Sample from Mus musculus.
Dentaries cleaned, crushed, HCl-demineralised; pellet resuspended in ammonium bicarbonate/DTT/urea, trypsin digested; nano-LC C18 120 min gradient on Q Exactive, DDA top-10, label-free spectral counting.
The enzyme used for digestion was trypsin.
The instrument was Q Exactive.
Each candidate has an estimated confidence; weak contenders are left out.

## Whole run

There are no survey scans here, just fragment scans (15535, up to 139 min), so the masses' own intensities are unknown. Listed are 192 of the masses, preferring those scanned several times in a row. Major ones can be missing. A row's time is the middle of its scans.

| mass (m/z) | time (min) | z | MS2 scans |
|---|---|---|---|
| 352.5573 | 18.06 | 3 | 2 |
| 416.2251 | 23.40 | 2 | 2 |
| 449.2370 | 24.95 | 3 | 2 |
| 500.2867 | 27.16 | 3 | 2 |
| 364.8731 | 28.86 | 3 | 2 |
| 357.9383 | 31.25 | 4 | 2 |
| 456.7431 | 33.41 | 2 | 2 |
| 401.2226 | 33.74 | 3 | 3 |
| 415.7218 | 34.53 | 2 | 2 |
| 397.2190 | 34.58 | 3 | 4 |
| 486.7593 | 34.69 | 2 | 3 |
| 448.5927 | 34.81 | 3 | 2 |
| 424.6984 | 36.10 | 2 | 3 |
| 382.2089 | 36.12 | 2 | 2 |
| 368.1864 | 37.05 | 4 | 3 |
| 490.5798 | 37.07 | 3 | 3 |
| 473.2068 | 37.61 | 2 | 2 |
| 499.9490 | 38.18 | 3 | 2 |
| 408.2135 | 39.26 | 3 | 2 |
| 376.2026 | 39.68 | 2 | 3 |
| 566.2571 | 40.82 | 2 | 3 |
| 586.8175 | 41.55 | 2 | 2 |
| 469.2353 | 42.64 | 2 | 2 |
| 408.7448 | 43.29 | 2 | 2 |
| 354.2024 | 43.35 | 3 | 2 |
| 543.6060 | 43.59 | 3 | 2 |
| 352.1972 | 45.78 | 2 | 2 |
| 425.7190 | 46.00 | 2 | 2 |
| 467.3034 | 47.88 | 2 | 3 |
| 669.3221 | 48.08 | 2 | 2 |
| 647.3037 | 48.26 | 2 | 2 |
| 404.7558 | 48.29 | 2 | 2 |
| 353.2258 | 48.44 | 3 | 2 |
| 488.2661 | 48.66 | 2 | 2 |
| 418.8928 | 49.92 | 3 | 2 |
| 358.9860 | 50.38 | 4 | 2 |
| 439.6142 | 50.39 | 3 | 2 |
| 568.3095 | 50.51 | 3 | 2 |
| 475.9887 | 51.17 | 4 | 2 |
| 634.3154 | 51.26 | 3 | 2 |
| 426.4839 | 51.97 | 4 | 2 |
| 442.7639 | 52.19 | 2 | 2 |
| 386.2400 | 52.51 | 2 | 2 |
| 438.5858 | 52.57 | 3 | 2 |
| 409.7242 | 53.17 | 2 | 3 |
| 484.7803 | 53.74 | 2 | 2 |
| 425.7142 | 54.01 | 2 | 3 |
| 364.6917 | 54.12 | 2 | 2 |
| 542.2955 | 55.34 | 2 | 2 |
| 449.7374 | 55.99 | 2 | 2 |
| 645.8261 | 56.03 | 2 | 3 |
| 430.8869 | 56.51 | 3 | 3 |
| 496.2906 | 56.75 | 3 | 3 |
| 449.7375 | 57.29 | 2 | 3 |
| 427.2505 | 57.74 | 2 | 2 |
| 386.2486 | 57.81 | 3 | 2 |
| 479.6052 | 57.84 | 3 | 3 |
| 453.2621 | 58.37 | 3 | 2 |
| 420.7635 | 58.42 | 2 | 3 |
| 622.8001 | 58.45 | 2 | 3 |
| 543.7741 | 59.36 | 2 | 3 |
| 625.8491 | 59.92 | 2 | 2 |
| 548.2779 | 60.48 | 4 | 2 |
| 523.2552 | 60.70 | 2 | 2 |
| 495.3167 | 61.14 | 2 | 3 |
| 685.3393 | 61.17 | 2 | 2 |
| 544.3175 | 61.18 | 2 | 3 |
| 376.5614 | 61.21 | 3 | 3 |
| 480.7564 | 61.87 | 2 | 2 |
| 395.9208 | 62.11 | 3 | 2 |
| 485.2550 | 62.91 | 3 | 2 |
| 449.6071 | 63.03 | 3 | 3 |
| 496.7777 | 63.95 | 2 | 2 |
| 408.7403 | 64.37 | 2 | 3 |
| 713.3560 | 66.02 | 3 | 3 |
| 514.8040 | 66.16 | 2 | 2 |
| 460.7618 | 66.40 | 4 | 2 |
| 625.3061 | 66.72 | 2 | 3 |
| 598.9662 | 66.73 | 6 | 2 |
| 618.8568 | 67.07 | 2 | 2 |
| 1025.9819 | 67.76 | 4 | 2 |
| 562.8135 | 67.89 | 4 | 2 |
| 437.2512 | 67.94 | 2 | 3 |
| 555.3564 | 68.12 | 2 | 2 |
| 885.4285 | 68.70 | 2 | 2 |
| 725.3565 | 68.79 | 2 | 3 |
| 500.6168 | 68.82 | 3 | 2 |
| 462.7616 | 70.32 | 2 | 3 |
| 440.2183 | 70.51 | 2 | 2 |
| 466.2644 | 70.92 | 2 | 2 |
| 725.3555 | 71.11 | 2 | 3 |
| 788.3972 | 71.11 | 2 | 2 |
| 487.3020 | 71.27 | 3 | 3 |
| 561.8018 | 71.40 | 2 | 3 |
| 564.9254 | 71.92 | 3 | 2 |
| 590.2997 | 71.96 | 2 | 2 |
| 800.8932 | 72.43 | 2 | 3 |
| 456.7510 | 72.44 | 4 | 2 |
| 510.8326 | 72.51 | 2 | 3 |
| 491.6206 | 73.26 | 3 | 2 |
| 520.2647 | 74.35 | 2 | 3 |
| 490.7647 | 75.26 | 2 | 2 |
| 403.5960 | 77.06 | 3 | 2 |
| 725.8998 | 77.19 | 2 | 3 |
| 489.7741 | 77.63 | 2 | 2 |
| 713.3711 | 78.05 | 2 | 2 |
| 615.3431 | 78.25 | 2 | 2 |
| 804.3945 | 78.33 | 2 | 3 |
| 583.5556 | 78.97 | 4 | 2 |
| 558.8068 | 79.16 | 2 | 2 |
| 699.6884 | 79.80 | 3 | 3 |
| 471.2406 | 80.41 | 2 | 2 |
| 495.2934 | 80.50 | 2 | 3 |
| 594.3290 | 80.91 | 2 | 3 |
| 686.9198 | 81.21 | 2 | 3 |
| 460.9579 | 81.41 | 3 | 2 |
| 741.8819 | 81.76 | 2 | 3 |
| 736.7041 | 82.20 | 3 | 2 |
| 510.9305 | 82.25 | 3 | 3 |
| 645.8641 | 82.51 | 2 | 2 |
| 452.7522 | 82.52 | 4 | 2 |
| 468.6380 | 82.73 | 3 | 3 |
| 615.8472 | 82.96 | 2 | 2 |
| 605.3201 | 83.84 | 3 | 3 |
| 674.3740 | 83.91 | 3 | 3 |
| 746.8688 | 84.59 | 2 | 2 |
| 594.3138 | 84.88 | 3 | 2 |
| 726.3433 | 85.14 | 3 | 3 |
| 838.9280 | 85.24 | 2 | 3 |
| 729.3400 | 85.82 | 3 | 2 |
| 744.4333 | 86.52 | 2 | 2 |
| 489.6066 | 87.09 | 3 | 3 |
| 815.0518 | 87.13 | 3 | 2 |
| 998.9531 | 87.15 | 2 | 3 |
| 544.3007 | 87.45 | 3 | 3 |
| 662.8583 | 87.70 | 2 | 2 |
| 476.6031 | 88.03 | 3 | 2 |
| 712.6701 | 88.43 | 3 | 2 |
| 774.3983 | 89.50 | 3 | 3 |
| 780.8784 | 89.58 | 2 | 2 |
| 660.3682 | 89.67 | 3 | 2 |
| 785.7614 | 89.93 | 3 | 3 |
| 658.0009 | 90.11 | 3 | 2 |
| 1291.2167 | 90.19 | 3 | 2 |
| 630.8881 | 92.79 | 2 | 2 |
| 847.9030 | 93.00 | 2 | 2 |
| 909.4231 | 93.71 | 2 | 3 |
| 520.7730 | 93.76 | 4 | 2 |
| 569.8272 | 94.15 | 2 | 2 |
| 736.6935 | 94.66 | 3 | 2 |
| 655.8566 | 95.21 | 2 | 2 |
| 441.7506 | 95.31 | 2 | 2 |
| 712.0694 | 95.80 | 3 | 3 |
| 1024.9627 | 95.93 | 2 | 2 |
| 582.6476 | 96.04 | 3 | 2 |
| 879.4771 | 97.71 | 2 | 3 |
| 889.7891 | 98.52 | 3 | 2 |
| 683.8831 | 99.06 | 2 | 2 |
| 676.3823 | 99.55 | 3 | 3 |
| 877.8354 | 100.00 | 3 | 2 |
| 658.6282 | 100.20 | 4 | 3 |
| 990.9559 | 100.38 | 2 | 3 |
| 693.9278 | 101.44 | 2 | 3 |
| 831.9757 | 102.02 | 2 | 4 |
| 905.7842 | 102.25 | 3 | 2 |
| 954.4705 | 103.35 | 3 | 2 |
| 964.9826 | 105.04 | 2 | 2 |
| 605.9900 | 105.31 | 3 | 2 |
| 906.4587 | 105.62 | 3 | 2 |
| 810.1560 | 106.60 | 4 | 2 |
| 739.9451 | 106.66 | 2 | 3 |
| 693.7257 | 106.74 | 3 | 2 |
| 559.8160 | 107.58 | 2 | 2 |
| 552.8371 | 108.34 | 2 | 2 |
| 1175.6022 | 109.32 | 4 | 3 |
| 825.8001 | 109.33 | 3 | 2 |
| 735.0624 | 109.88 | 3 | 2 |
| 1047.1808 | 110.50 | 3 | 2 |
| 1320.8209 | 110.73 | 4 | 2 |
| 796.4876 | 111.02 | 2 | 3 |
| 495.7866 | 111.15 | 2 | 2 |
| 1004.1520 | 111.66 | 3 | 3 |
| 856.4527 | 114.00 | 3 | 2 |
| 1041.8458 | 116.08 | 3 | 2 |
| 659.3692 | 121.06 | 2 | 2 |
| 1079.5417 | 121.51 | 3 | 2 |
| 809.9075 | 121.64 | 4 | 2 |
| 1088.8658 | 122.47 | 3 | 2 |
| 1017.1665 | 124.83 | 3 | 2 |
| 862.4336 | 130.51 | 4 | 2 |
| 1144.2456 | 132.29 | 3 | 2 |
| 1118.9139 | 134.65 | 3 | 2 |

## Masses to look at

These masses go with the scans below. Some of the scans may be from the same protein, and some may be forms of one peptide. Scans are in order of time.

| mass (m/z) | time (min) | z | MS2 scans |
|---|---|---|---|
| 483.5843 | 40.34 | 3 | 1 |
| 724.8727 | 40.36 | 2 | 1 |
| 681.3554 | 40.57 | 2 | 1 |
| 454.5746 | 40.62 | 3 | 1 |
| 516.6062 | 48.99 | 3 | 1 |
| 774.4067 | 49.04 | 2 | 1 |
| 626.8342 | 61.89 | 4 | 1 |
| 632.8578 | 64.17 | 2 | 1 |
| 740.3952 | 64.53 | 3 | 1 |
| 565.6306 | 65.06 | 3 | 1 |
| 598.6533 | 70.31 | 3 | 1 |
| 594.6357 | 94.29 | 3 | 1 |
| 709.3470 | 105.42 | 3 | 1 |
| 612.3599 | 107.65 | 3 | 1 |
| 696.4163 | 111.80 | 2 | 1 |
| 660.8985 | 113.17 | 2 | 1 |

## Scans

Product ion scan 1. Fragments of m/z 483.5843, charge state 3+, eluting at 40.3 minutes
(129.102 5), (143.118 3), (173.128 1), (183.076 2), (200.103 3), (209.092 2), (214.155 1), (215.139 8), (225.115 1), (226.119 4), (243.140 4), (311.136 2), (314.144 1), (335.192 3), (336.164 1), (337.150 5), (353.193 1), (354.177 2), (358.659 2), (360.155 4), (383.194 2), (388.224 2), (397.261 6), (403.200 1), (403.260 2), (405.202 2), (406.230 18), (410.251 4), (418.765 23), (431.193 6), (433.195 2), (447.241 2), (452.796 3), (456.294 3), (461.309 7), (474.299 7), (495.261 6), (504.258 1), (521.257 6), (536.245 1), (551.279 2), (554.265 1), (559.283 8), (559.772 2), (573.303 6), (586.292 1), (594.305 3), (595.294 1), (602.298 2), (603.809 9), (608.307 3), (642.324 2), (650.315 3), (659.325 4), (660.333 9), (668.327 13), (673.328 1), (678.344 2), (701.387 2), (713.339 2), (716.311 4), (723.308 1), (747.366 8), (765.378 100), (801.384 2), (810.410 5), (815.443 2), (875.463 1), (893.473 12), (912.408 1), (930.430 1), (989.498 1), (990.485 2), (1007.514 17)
Fragment assignments: 335.192 = y3, 406.230 = y4, 521.257 = y5, 668.327 = y6, 765.378 = y7, 383.194 = y7^2, 893.473 = y8, 447.241 = y8^2, 1007.514 = y9, 504.258 = y9^2, 603.809 = y11^2, 388.224 = y4-H2O, 650.315 = y6-H2O, 747.366 = y7-H2O, 875.463 = y8-H2O, 989.498 = y9-H2O, 990.485 = y9-NH3, 495.261 = y9-H2O^2, 559.283 = y10-H2O^2, 559.772 = y10-NH3^2, 595.294 = y11-NH3^2, 659.325 = y12-H2O^2, 215.139 = a2, 200.103 = int AQ, 314.144 = int AQN, 360.155 = int PFD, 431.193 = int PFDA, 660.333 = int PFDAKT
Peptide call: IEAQNKPFDAKTS, 99%

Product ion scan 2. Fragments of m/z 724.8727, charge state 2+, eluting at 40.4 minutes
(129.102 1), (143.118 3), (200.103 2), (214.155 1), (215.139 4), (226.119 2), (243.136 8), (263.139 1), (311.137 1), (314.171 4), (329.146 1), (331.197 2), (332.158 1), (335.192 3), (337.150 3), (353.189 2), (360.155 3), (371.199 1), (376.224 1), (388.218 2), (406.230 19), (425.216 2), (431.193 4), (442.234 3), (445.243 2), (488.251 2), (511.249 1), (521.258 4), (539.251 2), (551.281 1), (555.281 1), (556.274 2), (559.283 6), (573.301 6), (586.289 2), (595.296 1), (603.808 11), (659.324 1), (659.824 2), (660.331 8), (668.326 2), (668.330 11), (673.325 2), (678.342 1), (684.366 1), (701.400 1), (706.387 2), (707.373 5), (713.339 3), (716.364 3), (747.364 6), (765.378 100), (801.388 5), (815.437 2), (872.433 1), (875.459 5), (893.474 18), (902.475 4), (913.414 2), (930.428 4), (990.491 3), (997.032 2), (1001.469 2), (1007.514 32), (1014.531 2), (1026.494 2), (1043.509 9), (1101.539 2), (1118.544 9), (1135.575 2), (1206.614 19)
The same neutral mass as scan 1, in a different charge state and at about the same time. Recurring here: scan 1's y3, y4, y5, y6, y7, y8, y9 and y11^2.
Fragment assignments: 335.192 = y3, 406.230 = y4, 521.258 = y5, 668.326 = y6, 765.378 = y7, 893.474 = y8, 1007.514 = y9, 1135.575 = y10, 1206.614 = y11, 603.808 = y11^2, 668.330 = y12^2, 243.136 = b2, 314.171 = b3, 442.234 = b4, 556.274 = b5, 684.366 = b6, 1043.509 = b9, 388.218 = y4-H2O, 747.364 = y7-H2O, 875.459 = y8-H2O, 990.491 = y9-NH3, 1118.544 = y10-NH3, 559.283 = y10-H2O^2, 595.296 = y11-NH3^2, 659.324 = y12-H2O^2, 659.824 = y12-NH3^2, 539.251 = b5-NH3, 1026.494 = b9-NH3, 215.139 = a2, 716.364 = precursor-NH3^2, 200.103 = int AQ, 311.137 = int EAQ-H2O, 329.146 = int EAQ, 360.155 = int PFD, 431.193 = int PFDA, 488.251 = int KPFD, 660.331 = int PFDAKT
Peptide call: IEAQNKPFDAKTS, 99%

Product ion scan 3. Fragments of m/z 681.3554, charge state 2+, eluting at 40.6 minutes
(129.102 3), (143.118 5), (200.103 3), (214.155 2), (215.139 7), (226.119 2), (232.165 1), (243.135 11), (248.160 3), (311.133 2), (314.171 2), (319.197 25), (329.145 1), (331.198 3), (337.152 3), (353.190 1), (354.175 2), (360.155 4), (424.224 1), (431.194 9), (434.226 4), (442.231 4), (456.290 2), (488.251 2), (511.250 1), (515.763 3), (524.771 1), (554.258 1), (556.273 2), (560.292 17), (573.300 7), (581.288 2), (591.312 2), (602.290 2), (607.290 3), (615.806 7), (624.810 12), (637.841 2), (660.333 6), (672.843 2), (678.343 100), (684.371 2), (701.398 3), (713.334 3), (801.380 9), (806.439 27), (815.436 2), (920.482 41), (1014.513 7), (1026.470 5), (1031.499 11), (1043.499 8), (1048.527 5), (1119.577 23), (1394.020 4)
Against scan 2, the neutral mass is about 87.03 Da lighter. Recurring here: scan 2's b2, b3, b4, b5, b6 and b9. Shifted by that mass: scan 2's y3 to 248.160 (y2 here), y4 to 319.197 (y3 here), y5 to 434.226 (y4 here), y6 to 581.288 (y5 here), y7 to 678.343 (y6 here).
Fragment assignments: 248.160 = y2, 319.197 = y3, 434.226 = y4, 581.288 = y5, 678.343 = y6, 806.439 = y7, 920.482 = y8, 1048.527 = y9, 524.771 = y9^2, 1119.577 = y10, 560.292 = y10^2, 624.810 = y11^2, 243.135 = b2, 314.171 = b3, 442.231 = b4, 556.273 = b5, 684.371 = b6, 1043.499 = b9, 660.333 = y6-H2O, 1031.499 = y9-NH3, 515.763 = y9-H2O^2, 615.806 = y11-H2O^2, 424.224 = b4-H2O, 1026.470 = b9-NH3, 215.139 = a2, 672.843 = precursor-NH3^2, 200.103 = int AQ, 311.133 = int EAQ-H2O, 329.145 = int EAQ, 360.155 = int PFD, 431.194 = int PFDA, 488.251 = int KPFD
Peptide call: IEAQNKPFDAKT, 99%

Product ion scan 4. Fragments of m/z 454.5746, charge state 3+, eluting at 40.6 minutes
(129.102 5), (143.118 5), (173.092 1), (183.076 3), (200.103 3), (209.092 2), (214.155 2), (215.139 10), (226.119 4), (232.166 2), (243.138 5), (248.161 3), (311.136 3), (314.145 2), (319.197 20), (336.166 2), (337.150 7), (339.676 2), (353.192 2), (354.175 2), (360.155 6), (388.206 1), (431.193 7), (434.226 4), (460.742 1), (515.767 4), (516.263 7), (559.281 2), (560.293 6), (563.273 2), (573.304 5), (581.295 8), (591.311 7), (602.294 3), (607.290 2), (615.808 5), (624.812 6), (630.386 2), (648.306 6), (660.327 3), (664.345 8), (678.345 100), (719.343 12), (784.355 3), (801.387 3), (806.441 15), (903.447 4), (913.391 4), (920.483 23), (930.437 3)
The same neutral mass as scan 3, in a different charge state and at about the same time. The peaks in common include that scan's y3, y4, y5, y6, y7, y8, y10^2 and y11^2.
Fragment assignments: 248.161 = y2, 319.197 = y3, 434.226 = y4, 581.295 = y5, 678.345 = y6, 339.676 = y6^2, 806.441 = y7, 920.483 = y8, 460.742 = y8^2, 560.293 = y10^2, 624.812 = y11^2, 660.327 = y6-H2O, 515.767 = y9-H2O^2, 516.263 = y9-NH3^2, 615.808 = y11-H2O^2, 215.139 = a2, 200.103 = int AQ, 314.145 = int AQN, 360.155 = int PFD, 431.193 = int PFDA
Peptide call: IEAQNKPFDAKT, 99%

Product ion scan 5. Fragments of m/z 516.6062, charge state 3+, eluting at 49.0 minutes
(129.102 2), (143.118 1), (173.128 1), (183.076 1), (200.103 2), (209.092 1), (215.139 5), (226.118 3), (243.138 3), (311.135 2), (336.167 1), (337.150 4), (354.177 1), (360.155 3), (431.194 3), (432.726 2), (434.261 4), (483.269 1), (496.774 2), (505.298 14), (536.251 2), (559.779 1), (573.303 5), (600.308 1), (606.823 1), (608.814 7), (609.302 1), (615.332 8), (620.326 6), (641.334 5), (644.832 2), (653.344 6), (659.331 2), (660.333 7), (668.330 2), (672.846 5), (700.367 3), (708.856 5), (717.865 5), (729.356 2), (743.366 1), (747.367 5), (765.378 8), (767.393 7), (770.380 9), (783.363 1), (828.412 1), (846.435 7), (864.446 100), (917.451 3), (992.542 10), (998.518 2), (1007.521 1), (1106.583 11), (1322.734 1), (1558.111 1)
Compared with scan 1, the neutral mass is about 99.07 Da heavier. Moved by the same mass: that scan's y3 to 434.261 (y4 here), y4 to 505.298 (y5 here), y5 to 620.326 (y6 here), y6 to 767.393 (y7 here), y7 to 864.446 (y8 here).
Fragment assignments: 434.261 = y4, 505.298 = y5, 620.326 = y6, 767.393 = y7, 864.446 = y8, 432.726 = y8^2, 992.542 = y9, 496.774 = y9^2, 1106.583 = y10, 653.344 = y12^2, 717.865 = y13^2, 846.435 = y8-H2O, 608.814 = y11-H2O^2, 644.832 = y12-NH3^2, 708.856 = y13-H2O^2, 215.139 = a2, 200.103 = int AQ, 360.155 = int PFD, 431.194 = int PFDA, 660.333 = int PFDAKT
Peptide call: IEAQNKPFDAKTSV, 99%

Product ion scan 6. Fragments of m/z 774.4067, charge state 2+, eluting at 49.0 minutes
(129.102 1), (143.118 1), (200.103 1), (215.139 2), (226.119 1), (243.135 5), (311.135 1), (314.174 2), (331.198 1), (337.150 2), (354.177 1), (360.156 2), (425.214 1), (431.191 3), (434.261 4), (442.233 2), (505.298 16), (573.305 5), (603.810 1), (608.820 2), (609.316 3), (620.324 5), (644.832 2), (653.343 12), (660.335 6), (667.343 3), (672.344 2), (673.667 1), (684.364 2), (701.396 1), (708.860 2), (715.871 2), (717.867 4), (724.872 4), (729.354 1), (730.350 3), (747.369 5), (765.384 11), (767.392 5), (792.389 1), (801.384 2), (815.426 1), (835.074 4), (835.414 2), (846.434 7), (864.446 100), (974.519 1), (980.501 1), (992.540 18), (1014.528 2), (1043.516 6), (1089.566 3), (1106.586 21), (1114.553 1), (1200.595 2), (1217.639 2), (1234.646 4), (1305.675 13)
Same neutral mass as scan 5, in a different charge state and at about the same time. Recurring here: scan 5's y5, y6, y7, y8, y9, y10, y12^2 and y13^2.
Fragment assignments: 434.261 = y4, 505.298 = y5, 620.324 = y6, 767.392 = y7, 864.446 = y8, 992.540 = y9, 1106.586 = y10, 1234.646 = y11, 1305.675 = y12, 653.343 = y12^2, 717.867 = y13^2, 243.135 = b2, 314.174 = b3, 442.233 = b4, 684.364 = b6, 1043.516 = b9, 1114.553 = b10, 672.344 = b12^2, 715.871 = b13^2, 846.434 = y8-H2O, 974.519 = y9-H2O, 1089.566 = y10-NH3, 608.820 = y11-H2O^2, 609.316 = y11-NH3^2, 644.832 = y12-NH3^2, 708.860 = y13-H2O^2, 667.343 = b6-NH3, 215.139 = a2, 200.103 = int AQ, 360.156 = int PFD, 431.191 = int PFDA, 660.335 = int PFDAKT
Peptide call: IEAQNKPFDAKTSV, 99%

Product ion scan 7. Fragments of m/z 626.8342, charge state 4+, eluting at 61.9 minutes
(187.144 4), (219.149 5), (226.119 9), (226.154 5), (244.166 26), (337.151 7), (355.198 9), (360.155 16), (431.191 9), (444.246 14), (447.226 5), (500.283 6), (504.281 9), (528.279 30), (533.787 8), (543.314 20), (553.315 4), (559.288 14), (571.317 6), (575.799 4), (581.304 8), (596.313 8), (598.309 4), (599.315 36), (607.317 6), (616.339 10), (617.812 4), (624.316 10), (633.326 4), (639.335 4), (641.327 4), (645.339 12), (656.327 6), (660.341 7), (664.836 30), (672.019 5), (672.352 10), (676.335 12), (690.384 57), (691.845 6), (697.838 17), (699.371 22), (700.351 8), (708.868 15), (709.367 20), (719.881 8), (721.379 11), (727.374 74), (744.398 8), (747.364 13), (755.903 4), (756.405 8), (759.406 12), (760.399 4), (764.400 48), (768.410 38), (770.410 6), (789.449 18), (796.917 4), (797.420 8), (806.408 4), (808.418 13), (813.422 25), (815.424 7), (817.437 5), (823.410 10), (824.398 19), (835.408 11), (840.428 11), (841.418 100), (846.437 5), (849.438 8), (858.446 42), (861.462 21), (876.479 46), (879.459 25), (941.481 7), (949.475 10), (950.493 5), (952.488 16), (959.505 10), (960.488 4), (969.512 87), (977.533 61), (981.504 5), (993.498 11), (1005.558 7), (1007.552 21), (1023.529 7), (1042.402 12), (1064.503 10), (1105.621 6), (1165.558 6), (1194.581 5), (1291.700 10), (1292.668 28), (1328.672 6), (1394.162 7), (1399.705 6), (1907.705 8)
Fragment assignments: 244.166 = y2, 444.246 = y4, 543.314 = y5, 690.384 = y6, 789.449 = y7, 876.479 = y8, 977.533 = y9, 1105.621 = y10, 553.315 = y10^2, 1291.700 = y12, 719.881 = y13^2, 768.410 = y14^2, 528.279 = b4, 599.315 = b5, 727.374 = b6, 841.418 = b7, 969.512 = b8, 533.787 = b9^2, 607.317 = b10^2, 1328.672 = b11, 664.836 = b11^2, 1399.705 = b12, 700.351 = b12^2, 764.400 = b13^2, 858.446 = b15^2, 981.504 = b17^2, 226.154 = y2-H2O, 355.198 = y3-H2O, 759.406 = y14-H2O^2, 581.304 = b5-H2O, 709.367 = b6-H2O, 823.410 = b7-H2O, 824.398 = b7-NH3, 952.488 = b8-NH3, 598.309 = b10-H2O^2, 656.327 = b11-NH3^2, 691.845 = b12-NH3^2, 806.408 = b14-NH3^2, 849.438 = b15-H2O^2, 500.283 = a4, 571.317 = a5, 813.422 = a7, 360.155 = int PFD, 431.191 = int PFDA, 447.226 = int FVAE, 559.288 = int PFDAK, 660.341 = int PFDAKT
Peptide call: ERIEAQNKPFDAKTSVFVAEPK, 99%

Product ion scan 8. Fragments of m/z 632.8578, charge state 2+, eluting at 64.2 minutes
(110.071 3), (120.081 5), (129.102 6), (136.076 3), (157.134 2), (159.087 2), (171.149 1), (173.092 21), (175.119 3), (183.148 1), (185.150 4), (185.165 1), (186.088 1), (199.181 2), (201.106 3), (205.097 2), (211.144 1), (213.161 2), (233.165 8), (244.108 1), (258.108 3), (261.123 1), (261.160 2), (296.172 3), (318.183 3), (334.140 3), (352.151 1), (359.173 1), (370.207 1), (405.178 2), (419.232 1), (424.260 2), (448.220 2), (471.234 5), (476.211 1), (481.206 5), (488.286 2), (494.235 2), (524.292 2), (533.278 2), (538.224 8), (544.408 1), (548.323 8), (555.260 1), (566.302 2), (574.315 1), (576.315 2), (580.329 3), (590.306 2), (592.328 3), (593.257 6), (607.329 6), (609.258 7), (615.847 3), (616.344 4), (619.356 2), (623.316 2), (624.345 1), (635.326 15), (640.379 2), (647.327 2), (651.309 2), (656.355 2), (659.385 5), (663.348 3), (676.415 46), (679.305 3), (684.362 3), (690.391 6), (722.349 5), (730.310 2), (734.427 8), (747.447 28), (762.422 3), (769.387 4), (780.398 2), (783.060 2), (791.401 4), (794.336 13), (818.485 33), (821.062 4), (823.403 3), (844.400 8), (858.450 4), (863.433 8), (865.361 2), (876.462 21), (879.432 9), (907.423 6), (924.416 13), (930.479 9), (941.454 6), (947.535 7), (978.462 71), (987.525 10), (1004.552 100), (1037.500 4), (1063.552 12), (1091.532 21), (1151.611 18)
Fragment assignments: 676.415 = y5, 747.447 = y6, 818.485 = y7, 947.535 = y8, 1004.552 = y9, 1151.611 = y10, 576.315 = y10^2, 261.160 = b2, 318.183 = b3, 129.102 = y1-H2O, 659.385 = y5-NH3, 987.525 = y9-NH3, 233.165 = a2, 624.345 = precursor-NH3^2, 258.108 = int GEA, 334.140 = int FGE, 405.178 = int FGEA, 120.081 = Imm-F, 136.076 = Imm-Y
Peptide call: IFGEAAPYLRK, 99%

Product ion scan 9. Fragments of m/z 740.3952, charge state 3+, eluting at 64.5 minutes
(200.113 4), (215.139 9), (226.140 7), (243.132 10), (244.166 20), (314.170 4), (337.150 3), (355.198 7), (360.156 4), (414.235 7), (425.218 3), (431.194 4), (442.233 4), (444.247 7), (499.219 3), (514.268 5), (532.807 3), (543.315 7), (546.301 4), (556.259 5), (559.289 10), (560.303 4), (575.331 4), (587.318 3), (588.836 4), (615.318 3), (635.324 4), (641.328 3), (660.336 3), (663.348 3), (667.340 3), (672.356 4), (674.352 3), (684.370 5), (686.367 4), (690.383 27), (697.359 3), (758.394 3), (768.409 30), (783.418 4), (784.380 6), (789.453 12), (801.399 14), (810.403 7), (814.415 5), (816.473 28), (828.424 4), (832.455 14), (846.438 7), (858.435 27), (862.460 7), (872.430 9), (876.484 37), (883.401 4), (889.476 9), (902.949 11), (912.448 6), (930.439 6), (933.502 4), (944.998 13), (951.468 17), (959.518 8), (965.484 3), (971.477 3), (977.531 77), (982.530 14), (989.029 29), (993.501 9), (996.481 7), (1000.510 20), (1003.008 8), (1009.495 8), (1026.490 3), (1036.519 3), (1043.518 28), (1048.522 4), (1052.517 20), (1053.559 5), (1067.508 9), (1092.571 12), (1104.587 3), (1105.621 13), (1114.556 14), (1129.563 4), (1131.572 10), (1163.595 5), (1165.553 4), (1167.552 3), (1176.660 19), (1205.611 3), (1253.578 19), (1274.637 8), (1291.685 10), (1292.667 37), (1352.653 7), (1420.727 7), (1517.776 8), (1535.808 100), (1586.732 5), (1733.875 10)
Compared with scan 7, this peptide measures about 285.14 Da lighter. Recurring here: that scan's y5, y6, y7, y8, y9, y10, y12 and y14^2. Shifted by that mass: that scan's b4 to 243.132 (b2 here), b5 to 314.170 (b3 here), b6 to 442.233 (b4 here), b8 to 684.370 (b6 here), b11 to 1043.518 (b9 here).
Fragment assignments: 244.166 = y2, 444.247 = y4, 543.315 = y5, 690.383 = y6, 789.453 = y7, 876.484 = y8, 977.531 = y9, 1105.621 = y10, 1176.660 = y11, 588.836 = y11^2, 1291.685 = y12, 1535.808 = y14, 768.409 = y14^2, 832.455 = y15^2, 889.476 = y16^2, 989.029 = y18^2, 1053.559 = y19^2, 243.132 = b2, 314.170 = b3, 442.233 = b4, 684.370 = b6, 1043.518 = b9, 1114.556 = b10, 672.356 = b12^2, 355.198 = y3-H2O, 959.518 = y9-H2O, 944.998 = y17-NH3^2, 667.340 = b6-NH3, 1026.490 = b9-NH3, 663.348 = b12-H2O^2, 215.139 = a2, 414.235 = a4, 360.156 = int PFD, 431.194 = int PFDA, 559.289 = int PFDAK, 660.336 = int PFDAKT
Peptide call: IEAQNKPFDAKTSVFVAEPK, 99%

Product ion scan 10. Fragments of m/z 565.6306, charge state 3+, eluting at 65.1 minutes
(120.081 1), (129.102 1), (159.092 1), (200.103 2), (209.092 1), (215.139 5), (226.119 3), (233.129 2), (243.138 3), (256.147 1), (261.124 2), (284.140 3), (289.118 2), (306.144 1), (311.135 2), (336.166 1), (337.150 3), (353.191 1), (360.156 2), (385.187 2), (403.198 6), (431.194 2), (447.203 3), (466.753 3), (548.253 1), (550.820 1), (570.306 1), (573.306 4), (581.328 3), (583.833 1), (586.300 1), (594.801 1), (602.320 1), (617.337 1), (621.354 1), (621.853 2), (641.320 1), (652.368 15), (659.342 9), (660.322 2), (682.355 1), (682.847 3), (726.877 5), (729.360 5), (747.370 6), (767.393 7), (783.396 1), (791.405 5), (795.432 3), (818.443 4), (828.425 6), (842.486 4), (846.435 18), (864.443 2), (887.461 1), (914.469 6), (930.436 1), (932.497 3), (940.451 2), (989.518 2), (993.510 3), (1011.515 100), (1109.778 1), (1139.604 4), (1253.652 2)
Relative to scan 6, this peptide measures about 147.07 Da heavier. Shared peaks include scan 6's b2. Moved by the same mass: scan 6's y4 to 581.328 (y5 here), y5 to 652.368 (y6 here), y6 to 767.393 (y7 here), y7 to 914.469 (y8 here), y8 to 1011.515 (y9 here).
Fragment assignments: 581.328 = y5, 652.368 = y6, 767.393 = y7, 914.469 = y8, 1011.515 = y9, 1139.604 = y10, 570.306 = y10^2, 1253.652 = y11, 726.877 = y13^2, 791.405 = y14^2, 243.138 = b2, 993.510 = y9-H2O, 682.355 = y12-H2O^2, 682.847 = y12-NH3^2, 215.139 = a2, 200.103 = int AQ, 360.156 = int PFD, 431.194 = int PFDA, 120.081 = Imm-F
Peptide call: IEAQNKPFDAKTSVF, 99%

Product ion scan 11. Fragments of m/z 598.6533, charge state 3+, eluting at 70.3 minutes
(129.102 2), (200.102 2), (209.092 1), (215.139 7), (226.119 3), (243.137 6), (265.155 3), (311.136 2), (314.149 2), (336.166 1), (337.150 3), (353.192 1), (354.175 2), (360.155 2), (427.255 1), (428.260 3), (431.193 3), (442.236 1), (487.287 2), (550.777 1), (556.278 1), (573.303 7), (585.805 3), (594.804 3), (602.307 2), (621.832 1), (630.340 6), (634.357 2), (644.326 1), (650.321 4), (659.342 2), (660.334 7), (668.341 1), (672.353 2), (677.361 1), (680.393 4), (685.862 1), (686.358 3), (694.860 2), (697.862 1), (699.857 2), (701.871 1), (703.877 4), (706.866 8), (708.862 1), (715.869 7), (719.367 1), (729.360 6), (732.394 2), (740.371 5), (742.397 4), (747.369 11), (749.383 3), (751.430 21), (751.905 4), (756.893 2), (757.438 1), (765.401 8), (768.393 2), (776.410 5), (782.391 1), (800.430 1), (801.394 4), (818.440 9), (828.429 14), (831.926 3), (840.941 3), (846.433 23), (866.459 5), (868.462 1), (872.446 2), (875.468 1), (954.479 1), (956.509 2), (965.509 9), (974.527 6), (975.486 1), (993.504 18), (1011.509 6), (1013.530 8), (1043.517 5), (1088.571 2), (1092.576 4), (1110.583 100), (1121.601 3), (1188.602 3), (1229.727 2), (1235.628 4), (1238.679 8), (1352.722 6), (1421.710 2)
Compared with scan 10, the neutral mass is about 99.07 Da heavier. Shared peaks include that scan's b2. Shifted by that mass: scan 10's y5 to 680.393 (y6 here), y6 to 751.430 (y7 here), y7 to 866.459 (y8 here), y8 to 1013.530 (y9 here), y9 to 1110.583 (y10 here).
Fragment assignments: 265.155 = y2, 680.393 = y6, 751.430 = y7, 866.459 = y8, 1013.530 = y9, 1110.583 = y10, 1238.679 = y11, 1352.722 = y12, 776.410 = y14^2, 840.941 = y15^2, 243.137 = b2, 442.236 = b4, 556.278 = b5, 1043.517 = b9, 621.832 = b11^2, 672.353 = b12^2, 715.869 = b13^2, 765.401 = b14^2, 1092.576 = y10-H2O, 668.341 = y12-NH3^2, 732.394 = y13-NH3^2, 831.926 = y15-H2O^2, 706.866 = b13-H2O^2, 756.893 = b14-NH3^2, 215.139 = a2, 200.102 = int AQ, 360.155 = int PFD, 431.193 = int PFDA, 660.334 = int PFDAKT
Peptide call: IEAQNKPFDAKTSVFV, 99%

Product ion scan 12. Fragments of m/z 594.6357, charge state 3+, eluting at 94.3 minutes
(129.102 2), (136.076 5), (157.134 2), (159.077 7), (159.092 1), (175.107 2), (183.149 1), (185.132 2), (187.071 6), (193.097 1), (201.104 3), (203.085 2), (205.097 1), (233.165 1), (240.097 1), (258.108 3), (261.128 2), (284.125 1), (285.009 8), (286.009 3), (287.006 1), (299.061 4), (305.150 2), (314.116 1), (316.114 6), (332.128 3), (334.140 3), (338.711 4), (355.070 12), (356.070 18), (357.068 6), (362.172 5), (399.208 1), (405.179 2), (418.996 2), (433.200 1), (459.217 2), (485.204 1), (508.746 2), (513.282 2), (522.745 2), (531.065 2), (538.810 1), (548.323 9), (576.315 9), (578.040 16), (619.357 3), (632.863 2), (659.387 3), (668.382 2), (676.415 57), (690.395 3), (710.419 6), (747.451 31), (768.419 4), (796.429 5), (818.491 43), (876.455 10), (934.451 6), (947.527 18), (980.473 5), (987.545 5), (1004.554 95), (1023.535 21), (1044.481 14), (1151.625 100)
Relative to scan 8, the neutral mass is about 517.18 Da heavier. Shared peaks include that scan's y5, y6, y7, y8, y9, y10 and y10^2.
Fragment assignments: 676.415 = y5, 338.711 = y5^2, 747.451 = y6, 818.491 = y7, 947.527 = y8, 1004.554 = y9, 1151.625 = y10, 576.315 = y10^2, 632.863 = y11^2, 668.382 = y12^2, 187.071 = b2, 316.114 = b3, 129.102 = y1-H2O, 659.387 = y5-NH3, 159.077 = a2, 203.085 = int MA, 205.097 = int FG, 240.097 = int GEA-H2O, 258.108 = int GEA, 314.116 = int AEM-H2O, 332.128 = int AEM, 334.140 = int FGE, 405.179 = int FGEA, 136.076 = Imm-Y
Peptide call: DAEMAIFGEAAPYLRK, 99%

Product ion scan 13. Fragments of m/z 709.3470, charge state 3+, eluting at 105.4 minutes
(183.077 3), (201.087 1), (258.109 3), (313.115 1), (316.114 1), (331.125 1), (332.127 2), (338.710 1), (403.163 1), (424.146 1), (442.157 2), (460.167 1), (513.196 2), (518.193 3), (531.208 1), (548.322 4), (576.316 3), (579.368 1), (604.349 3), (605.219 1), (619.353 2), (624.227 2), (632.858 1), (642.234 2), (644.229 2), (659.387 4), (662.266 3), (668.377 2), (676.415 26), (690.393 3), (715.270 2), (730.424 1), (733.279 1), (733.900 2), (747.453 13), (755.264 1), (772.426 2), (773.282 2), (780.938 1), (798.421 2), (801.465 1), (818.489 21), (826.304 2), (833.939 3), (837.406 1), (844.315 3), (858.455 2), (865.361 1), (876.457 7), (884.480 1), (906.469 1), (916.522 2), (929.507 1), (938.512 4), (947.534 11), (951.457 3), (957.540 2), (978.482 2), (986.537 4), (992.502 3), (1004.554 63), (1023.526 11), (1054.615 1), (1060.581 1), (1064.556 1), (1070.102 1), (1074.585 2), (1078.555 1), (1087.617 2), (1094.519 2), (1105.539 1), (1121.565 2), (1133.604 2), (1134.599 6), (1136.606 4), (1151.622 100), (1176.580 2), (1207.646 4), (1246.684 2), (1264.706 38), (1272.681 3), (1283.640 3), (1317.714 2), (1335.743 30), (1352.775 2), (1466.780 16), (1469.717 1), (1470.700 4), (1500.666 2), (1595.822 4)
Relative to scan 12, this peptide measures about 344.13 Da heavier. Recurring here: that scan's y6, y7, y8, y9, y10, y10^2, y11^2 and y12^2. Moved by the same mass: that scan's b2 to 531.208 (b6 here).
Fragment assignments: 579.368 = y4, 676.415 = y5, 338.710 = y5^2, 747.453 = y6, 818.489 = y7, 947.534 = y8, 1004.554 = y9, 1151.622 = y10, 576.316 = y10^2, 1264.706 = y11, 632.858 = y11^2, 1335.743 = y12, 668.377 = y12^2, 1466.780 = y13, 733.900 = y13^2, 1595.822 = y14, 798.421 = y14^2, 833.939 = y15^2, 201.087 = b2, 258.109 = b3, 460.167 = b5, 531.208 = b6, 659.387 = y5-NH3, 730.424 = y6-NH3, 801.465 = y7-NH3, 986.537 = y9-H2O, 1133.604 = y10-H2O, 1134.599 = y10-NH3, 1246.684 = y11-H2O, 183.077 = b2-H2O, 442.157 = b5-H2O, 513.196 = b6-H2O, 642.234 = b7-H2O, 773.282 = b8-H2O, 844.315 = b9-H2O, 316.114 = int DAE, 331.125 = int AGSD, 332.127 = int AEM, 403.163 = int AEMA
Peptide call: [Acetyl]-SAGSDAEMAIFGEAAPYLRK, 99%

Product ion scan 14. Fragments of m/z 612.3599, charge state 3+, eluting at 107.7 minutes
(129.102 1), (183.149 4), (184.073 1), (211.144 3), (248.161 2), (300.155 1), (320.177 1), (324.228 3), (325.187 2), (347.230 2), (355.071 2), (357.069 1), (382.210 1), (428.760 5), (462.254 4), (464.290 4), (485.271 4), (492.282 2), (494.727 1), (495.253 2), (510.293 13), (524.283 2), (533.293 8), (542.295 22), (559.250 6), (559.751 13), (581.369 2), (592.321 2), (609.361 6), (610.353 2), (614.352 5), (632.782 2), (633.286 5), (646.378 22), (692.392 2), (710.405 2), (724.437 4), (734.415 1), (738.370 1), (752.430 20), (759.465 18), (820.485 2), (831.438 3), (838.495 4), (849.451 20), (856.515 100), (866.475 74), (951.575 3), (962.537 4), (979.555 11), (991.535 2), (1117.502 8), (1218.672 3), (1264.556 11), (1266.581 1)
Fragment assignments: 248.161 = y2, 347.230 = y3, 462.254 = y4, 533.293 = y5, 646.378 = y6, 759.465 = y7, 856.515 = y8, 428.760 = y8^2, 485.271 = b5, 542.295 = b6, 320.177 = b7^2, 752.430 = b8, 866.475 = b9, 979.555 = b10, 129.102 = y1-H2O, 838.495 = y8-H2O, 524.283 = b6-H2O, 734.415 = b8-H2O, 849.451 = b9-NH3, 962.537 = b10-NH3, 724.437 = a8, 183.149 = int PL-CO, 211.144 = int PL, 300.155 = int LAD, 324.228 = int IPL, 325.187 = int PLN, 382.210 = int GPLN, 510.293 = int PLLAD, 609.361 = int PLLADV
Peptide call: KEGGLGPLNIPLLADVTK, 99%

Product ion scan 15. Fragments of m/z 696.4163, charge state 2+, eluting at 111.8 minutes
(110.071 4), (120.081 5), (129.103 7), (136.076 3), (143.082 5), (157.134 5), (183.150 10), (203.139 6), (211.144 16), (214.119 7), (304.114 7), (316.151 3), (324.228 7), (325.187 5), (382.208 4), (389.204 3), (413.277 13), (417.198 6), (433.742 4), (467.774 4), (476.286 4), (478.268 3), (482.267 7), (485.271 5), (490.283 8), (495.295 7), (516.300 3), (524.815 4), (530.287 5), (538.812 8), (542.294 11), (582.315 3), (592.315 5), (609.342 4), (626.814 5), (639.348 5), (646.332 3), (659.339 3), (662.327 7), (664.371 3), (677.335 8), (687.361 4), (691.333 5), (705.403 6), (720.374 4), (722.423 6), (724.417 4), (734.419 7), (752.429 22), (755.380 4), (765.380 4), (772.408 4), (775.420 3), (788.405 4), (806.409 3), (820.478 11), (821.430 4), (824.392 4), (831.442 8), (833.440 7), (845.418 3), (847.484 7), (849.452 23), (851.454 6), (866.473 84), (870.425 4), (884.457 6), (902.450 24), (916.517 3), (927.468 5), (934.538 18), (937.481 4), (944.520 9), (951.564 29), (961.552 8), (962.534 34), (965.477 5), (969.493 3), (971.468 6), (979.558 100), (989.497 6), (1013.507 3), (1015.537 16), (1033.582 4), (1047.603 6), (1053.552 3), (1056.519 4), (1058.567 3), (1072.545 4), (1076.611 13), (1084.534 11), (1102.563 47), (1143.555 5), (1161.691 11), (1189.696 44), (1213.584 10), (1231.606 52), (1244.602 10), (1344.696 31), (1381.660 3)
Relative to scan 14, this peptide measures about 443.24 Da lighter. Shared peaks include that scan's b5, b6, b8, b9 and b10. Shifted by that mass: that scan's y6 to 203.139 (y2 here), y8 to 413.277 (y4 here).
Fragment assignments: 203.139 = y2, 413.277 = y4, 485.271 = b5, 542.294 = b6, 639.348 = b7, 752.429 = b8, 866.473 = b9, 433.742 = b9^2, 979.558 = b10, 490.283 = b10^2, 1076.611 = b11, 538.812 = b11^2, 1189.696 = b12, 734.419 = b8-H2O, 849.452 = b9-NH3, 961.552 = b10-H2O, 962.534 = b10-NH3, 951.564 = a10, 324.228 = int IPL, 325.187 = int PLN, 382.208 = int GPLN
Peptide call: KEGGLGPLNIPLLA, 99%

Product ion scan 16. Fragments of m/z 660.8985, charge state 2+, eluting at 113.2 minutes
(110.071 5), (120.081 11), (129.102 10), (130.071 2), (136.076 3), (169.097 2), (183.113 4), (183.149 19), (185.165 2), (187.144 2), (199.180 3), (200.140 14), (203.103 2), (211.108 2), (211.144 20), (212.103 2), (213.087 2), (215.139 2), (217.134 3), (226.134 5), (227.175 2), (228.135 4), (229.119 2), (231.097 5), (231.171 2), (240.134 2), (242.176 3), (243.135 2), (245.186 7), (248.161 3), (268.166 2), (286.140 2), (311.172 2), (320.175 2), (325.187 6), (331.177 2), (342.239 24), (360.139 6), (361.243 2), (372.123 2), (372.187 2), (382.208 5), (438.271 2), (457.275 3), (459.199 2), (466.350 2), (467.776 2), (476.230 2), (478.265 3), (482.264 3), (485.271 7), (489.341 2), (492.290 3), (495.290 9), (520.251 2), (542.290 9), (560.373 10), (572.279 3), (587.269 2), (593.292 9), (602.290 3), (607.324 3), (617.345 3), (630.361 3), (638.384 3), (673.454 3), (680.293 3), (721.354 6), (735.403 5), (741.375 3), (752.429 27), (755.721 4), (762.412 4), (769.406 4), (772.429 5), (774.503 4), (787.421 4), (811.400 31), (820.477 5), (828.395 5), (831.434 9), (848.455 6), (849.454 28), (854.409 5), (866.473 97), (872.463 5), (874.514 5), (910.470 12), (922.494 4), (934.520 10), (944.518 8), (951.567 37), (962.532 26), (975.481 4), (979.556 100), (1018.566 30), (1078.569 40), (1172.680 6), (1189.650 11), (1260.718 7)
Against scan 15, the neutral mass is about 71.04 Da lighter. Recurring here: scan 15's b5, b6, b8, b9 and b10. Moved by the same mass: scan 15's y4 to 342.239 (y3 here).
Fragment assignments: 245.186 = y2, 342.239 = y3, 372.187 = b4, 485.271 = b5, 542.290 = b6, 320.175 = b7^2, 752.429 = b8, 866.473 = b9, 979.556 = b10, 227.175 = y2-H2O, 240.134 = b2-H2O, 311.172 = b7-H2O^2, 735.403 = b8-NH3, 848.455 = b9-H2O, 849.454 = b9-NH3, 962.532 = b10-NH3, 457.275 = a5, 951.567 = a10, 183.149 = int PL-CO, 200.140 = int LN-CO, 211.144 = int PL, 228.135 = int LN, 268.166 = int LGP, 325.187 = int PLN, 382.208 = int GPLN, 438.271 = int PLNI
Peptide call: KEGGLGPLNIPLL, 99%

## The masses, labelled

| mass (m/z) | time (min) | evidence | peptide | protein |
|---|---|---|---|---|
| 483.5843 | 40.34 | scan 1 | IEAQNKPFDAKTS | Myh8 |
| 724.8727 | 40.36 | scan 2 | IEAQNKPFDAKTS | Myh8 |
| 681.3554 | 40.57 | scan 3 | IEAQNKPFDAKT | Myh8 |
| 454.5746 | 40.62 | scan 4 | IEAQNKPFDAKT | Myh8 |
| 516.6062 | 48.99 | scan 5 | IEAQNKPFDAKTSV | Myh8 |
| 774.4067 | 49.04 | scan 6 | IEAQNKPFDAKTSV | Myh8 |
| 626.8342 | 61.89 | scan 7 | ERIEAQNKPFDAKTSVFVAEPK | Myh8 |
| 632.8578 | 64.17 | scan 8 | IFGEAAPYLRK | Myh8 |
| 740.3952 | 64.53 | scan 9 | IEAQNKPFDAKTSVFVAEPK | Myh8 |
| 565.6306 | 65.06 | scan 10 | IEAQNKPFDAKTSVF | Myh8 |
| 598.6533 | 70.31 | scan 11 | IEAQNKPFDAKTSVFV | Myh8 |
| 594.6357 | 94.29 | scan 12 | DAEMAIFGEAAPYLRK | Myh8 |
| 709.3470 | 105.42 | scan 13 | [Acetyl]-SAGSDAEMAIFGEAAPYLRK | Myh8 |
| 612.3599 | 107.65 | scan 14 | KEGGLGPLNIPLLADVTK | Prdx2 |
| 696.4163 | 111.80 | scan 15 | KEGGLGPLNIPLLA | Prdx2 |
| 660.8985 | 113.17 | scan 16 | KEGGLGPLNIPLL | Prdx2 |

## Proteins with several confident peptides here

- Scans 1, 2, 3, 4, 5, 6, 7, 8, 9, 10, 11, 12 and 13: 10 peptides of Myosin-8 (Myh8, P13542). These scans cover residues 2-21 and 25-46 of its 1937 residues.
- Scans 14, 15 and 16: 3 peptides of Peroxiredoxin-2 (Prdx2, Q61171). These scans cover residues 92-109 of its 198 residues.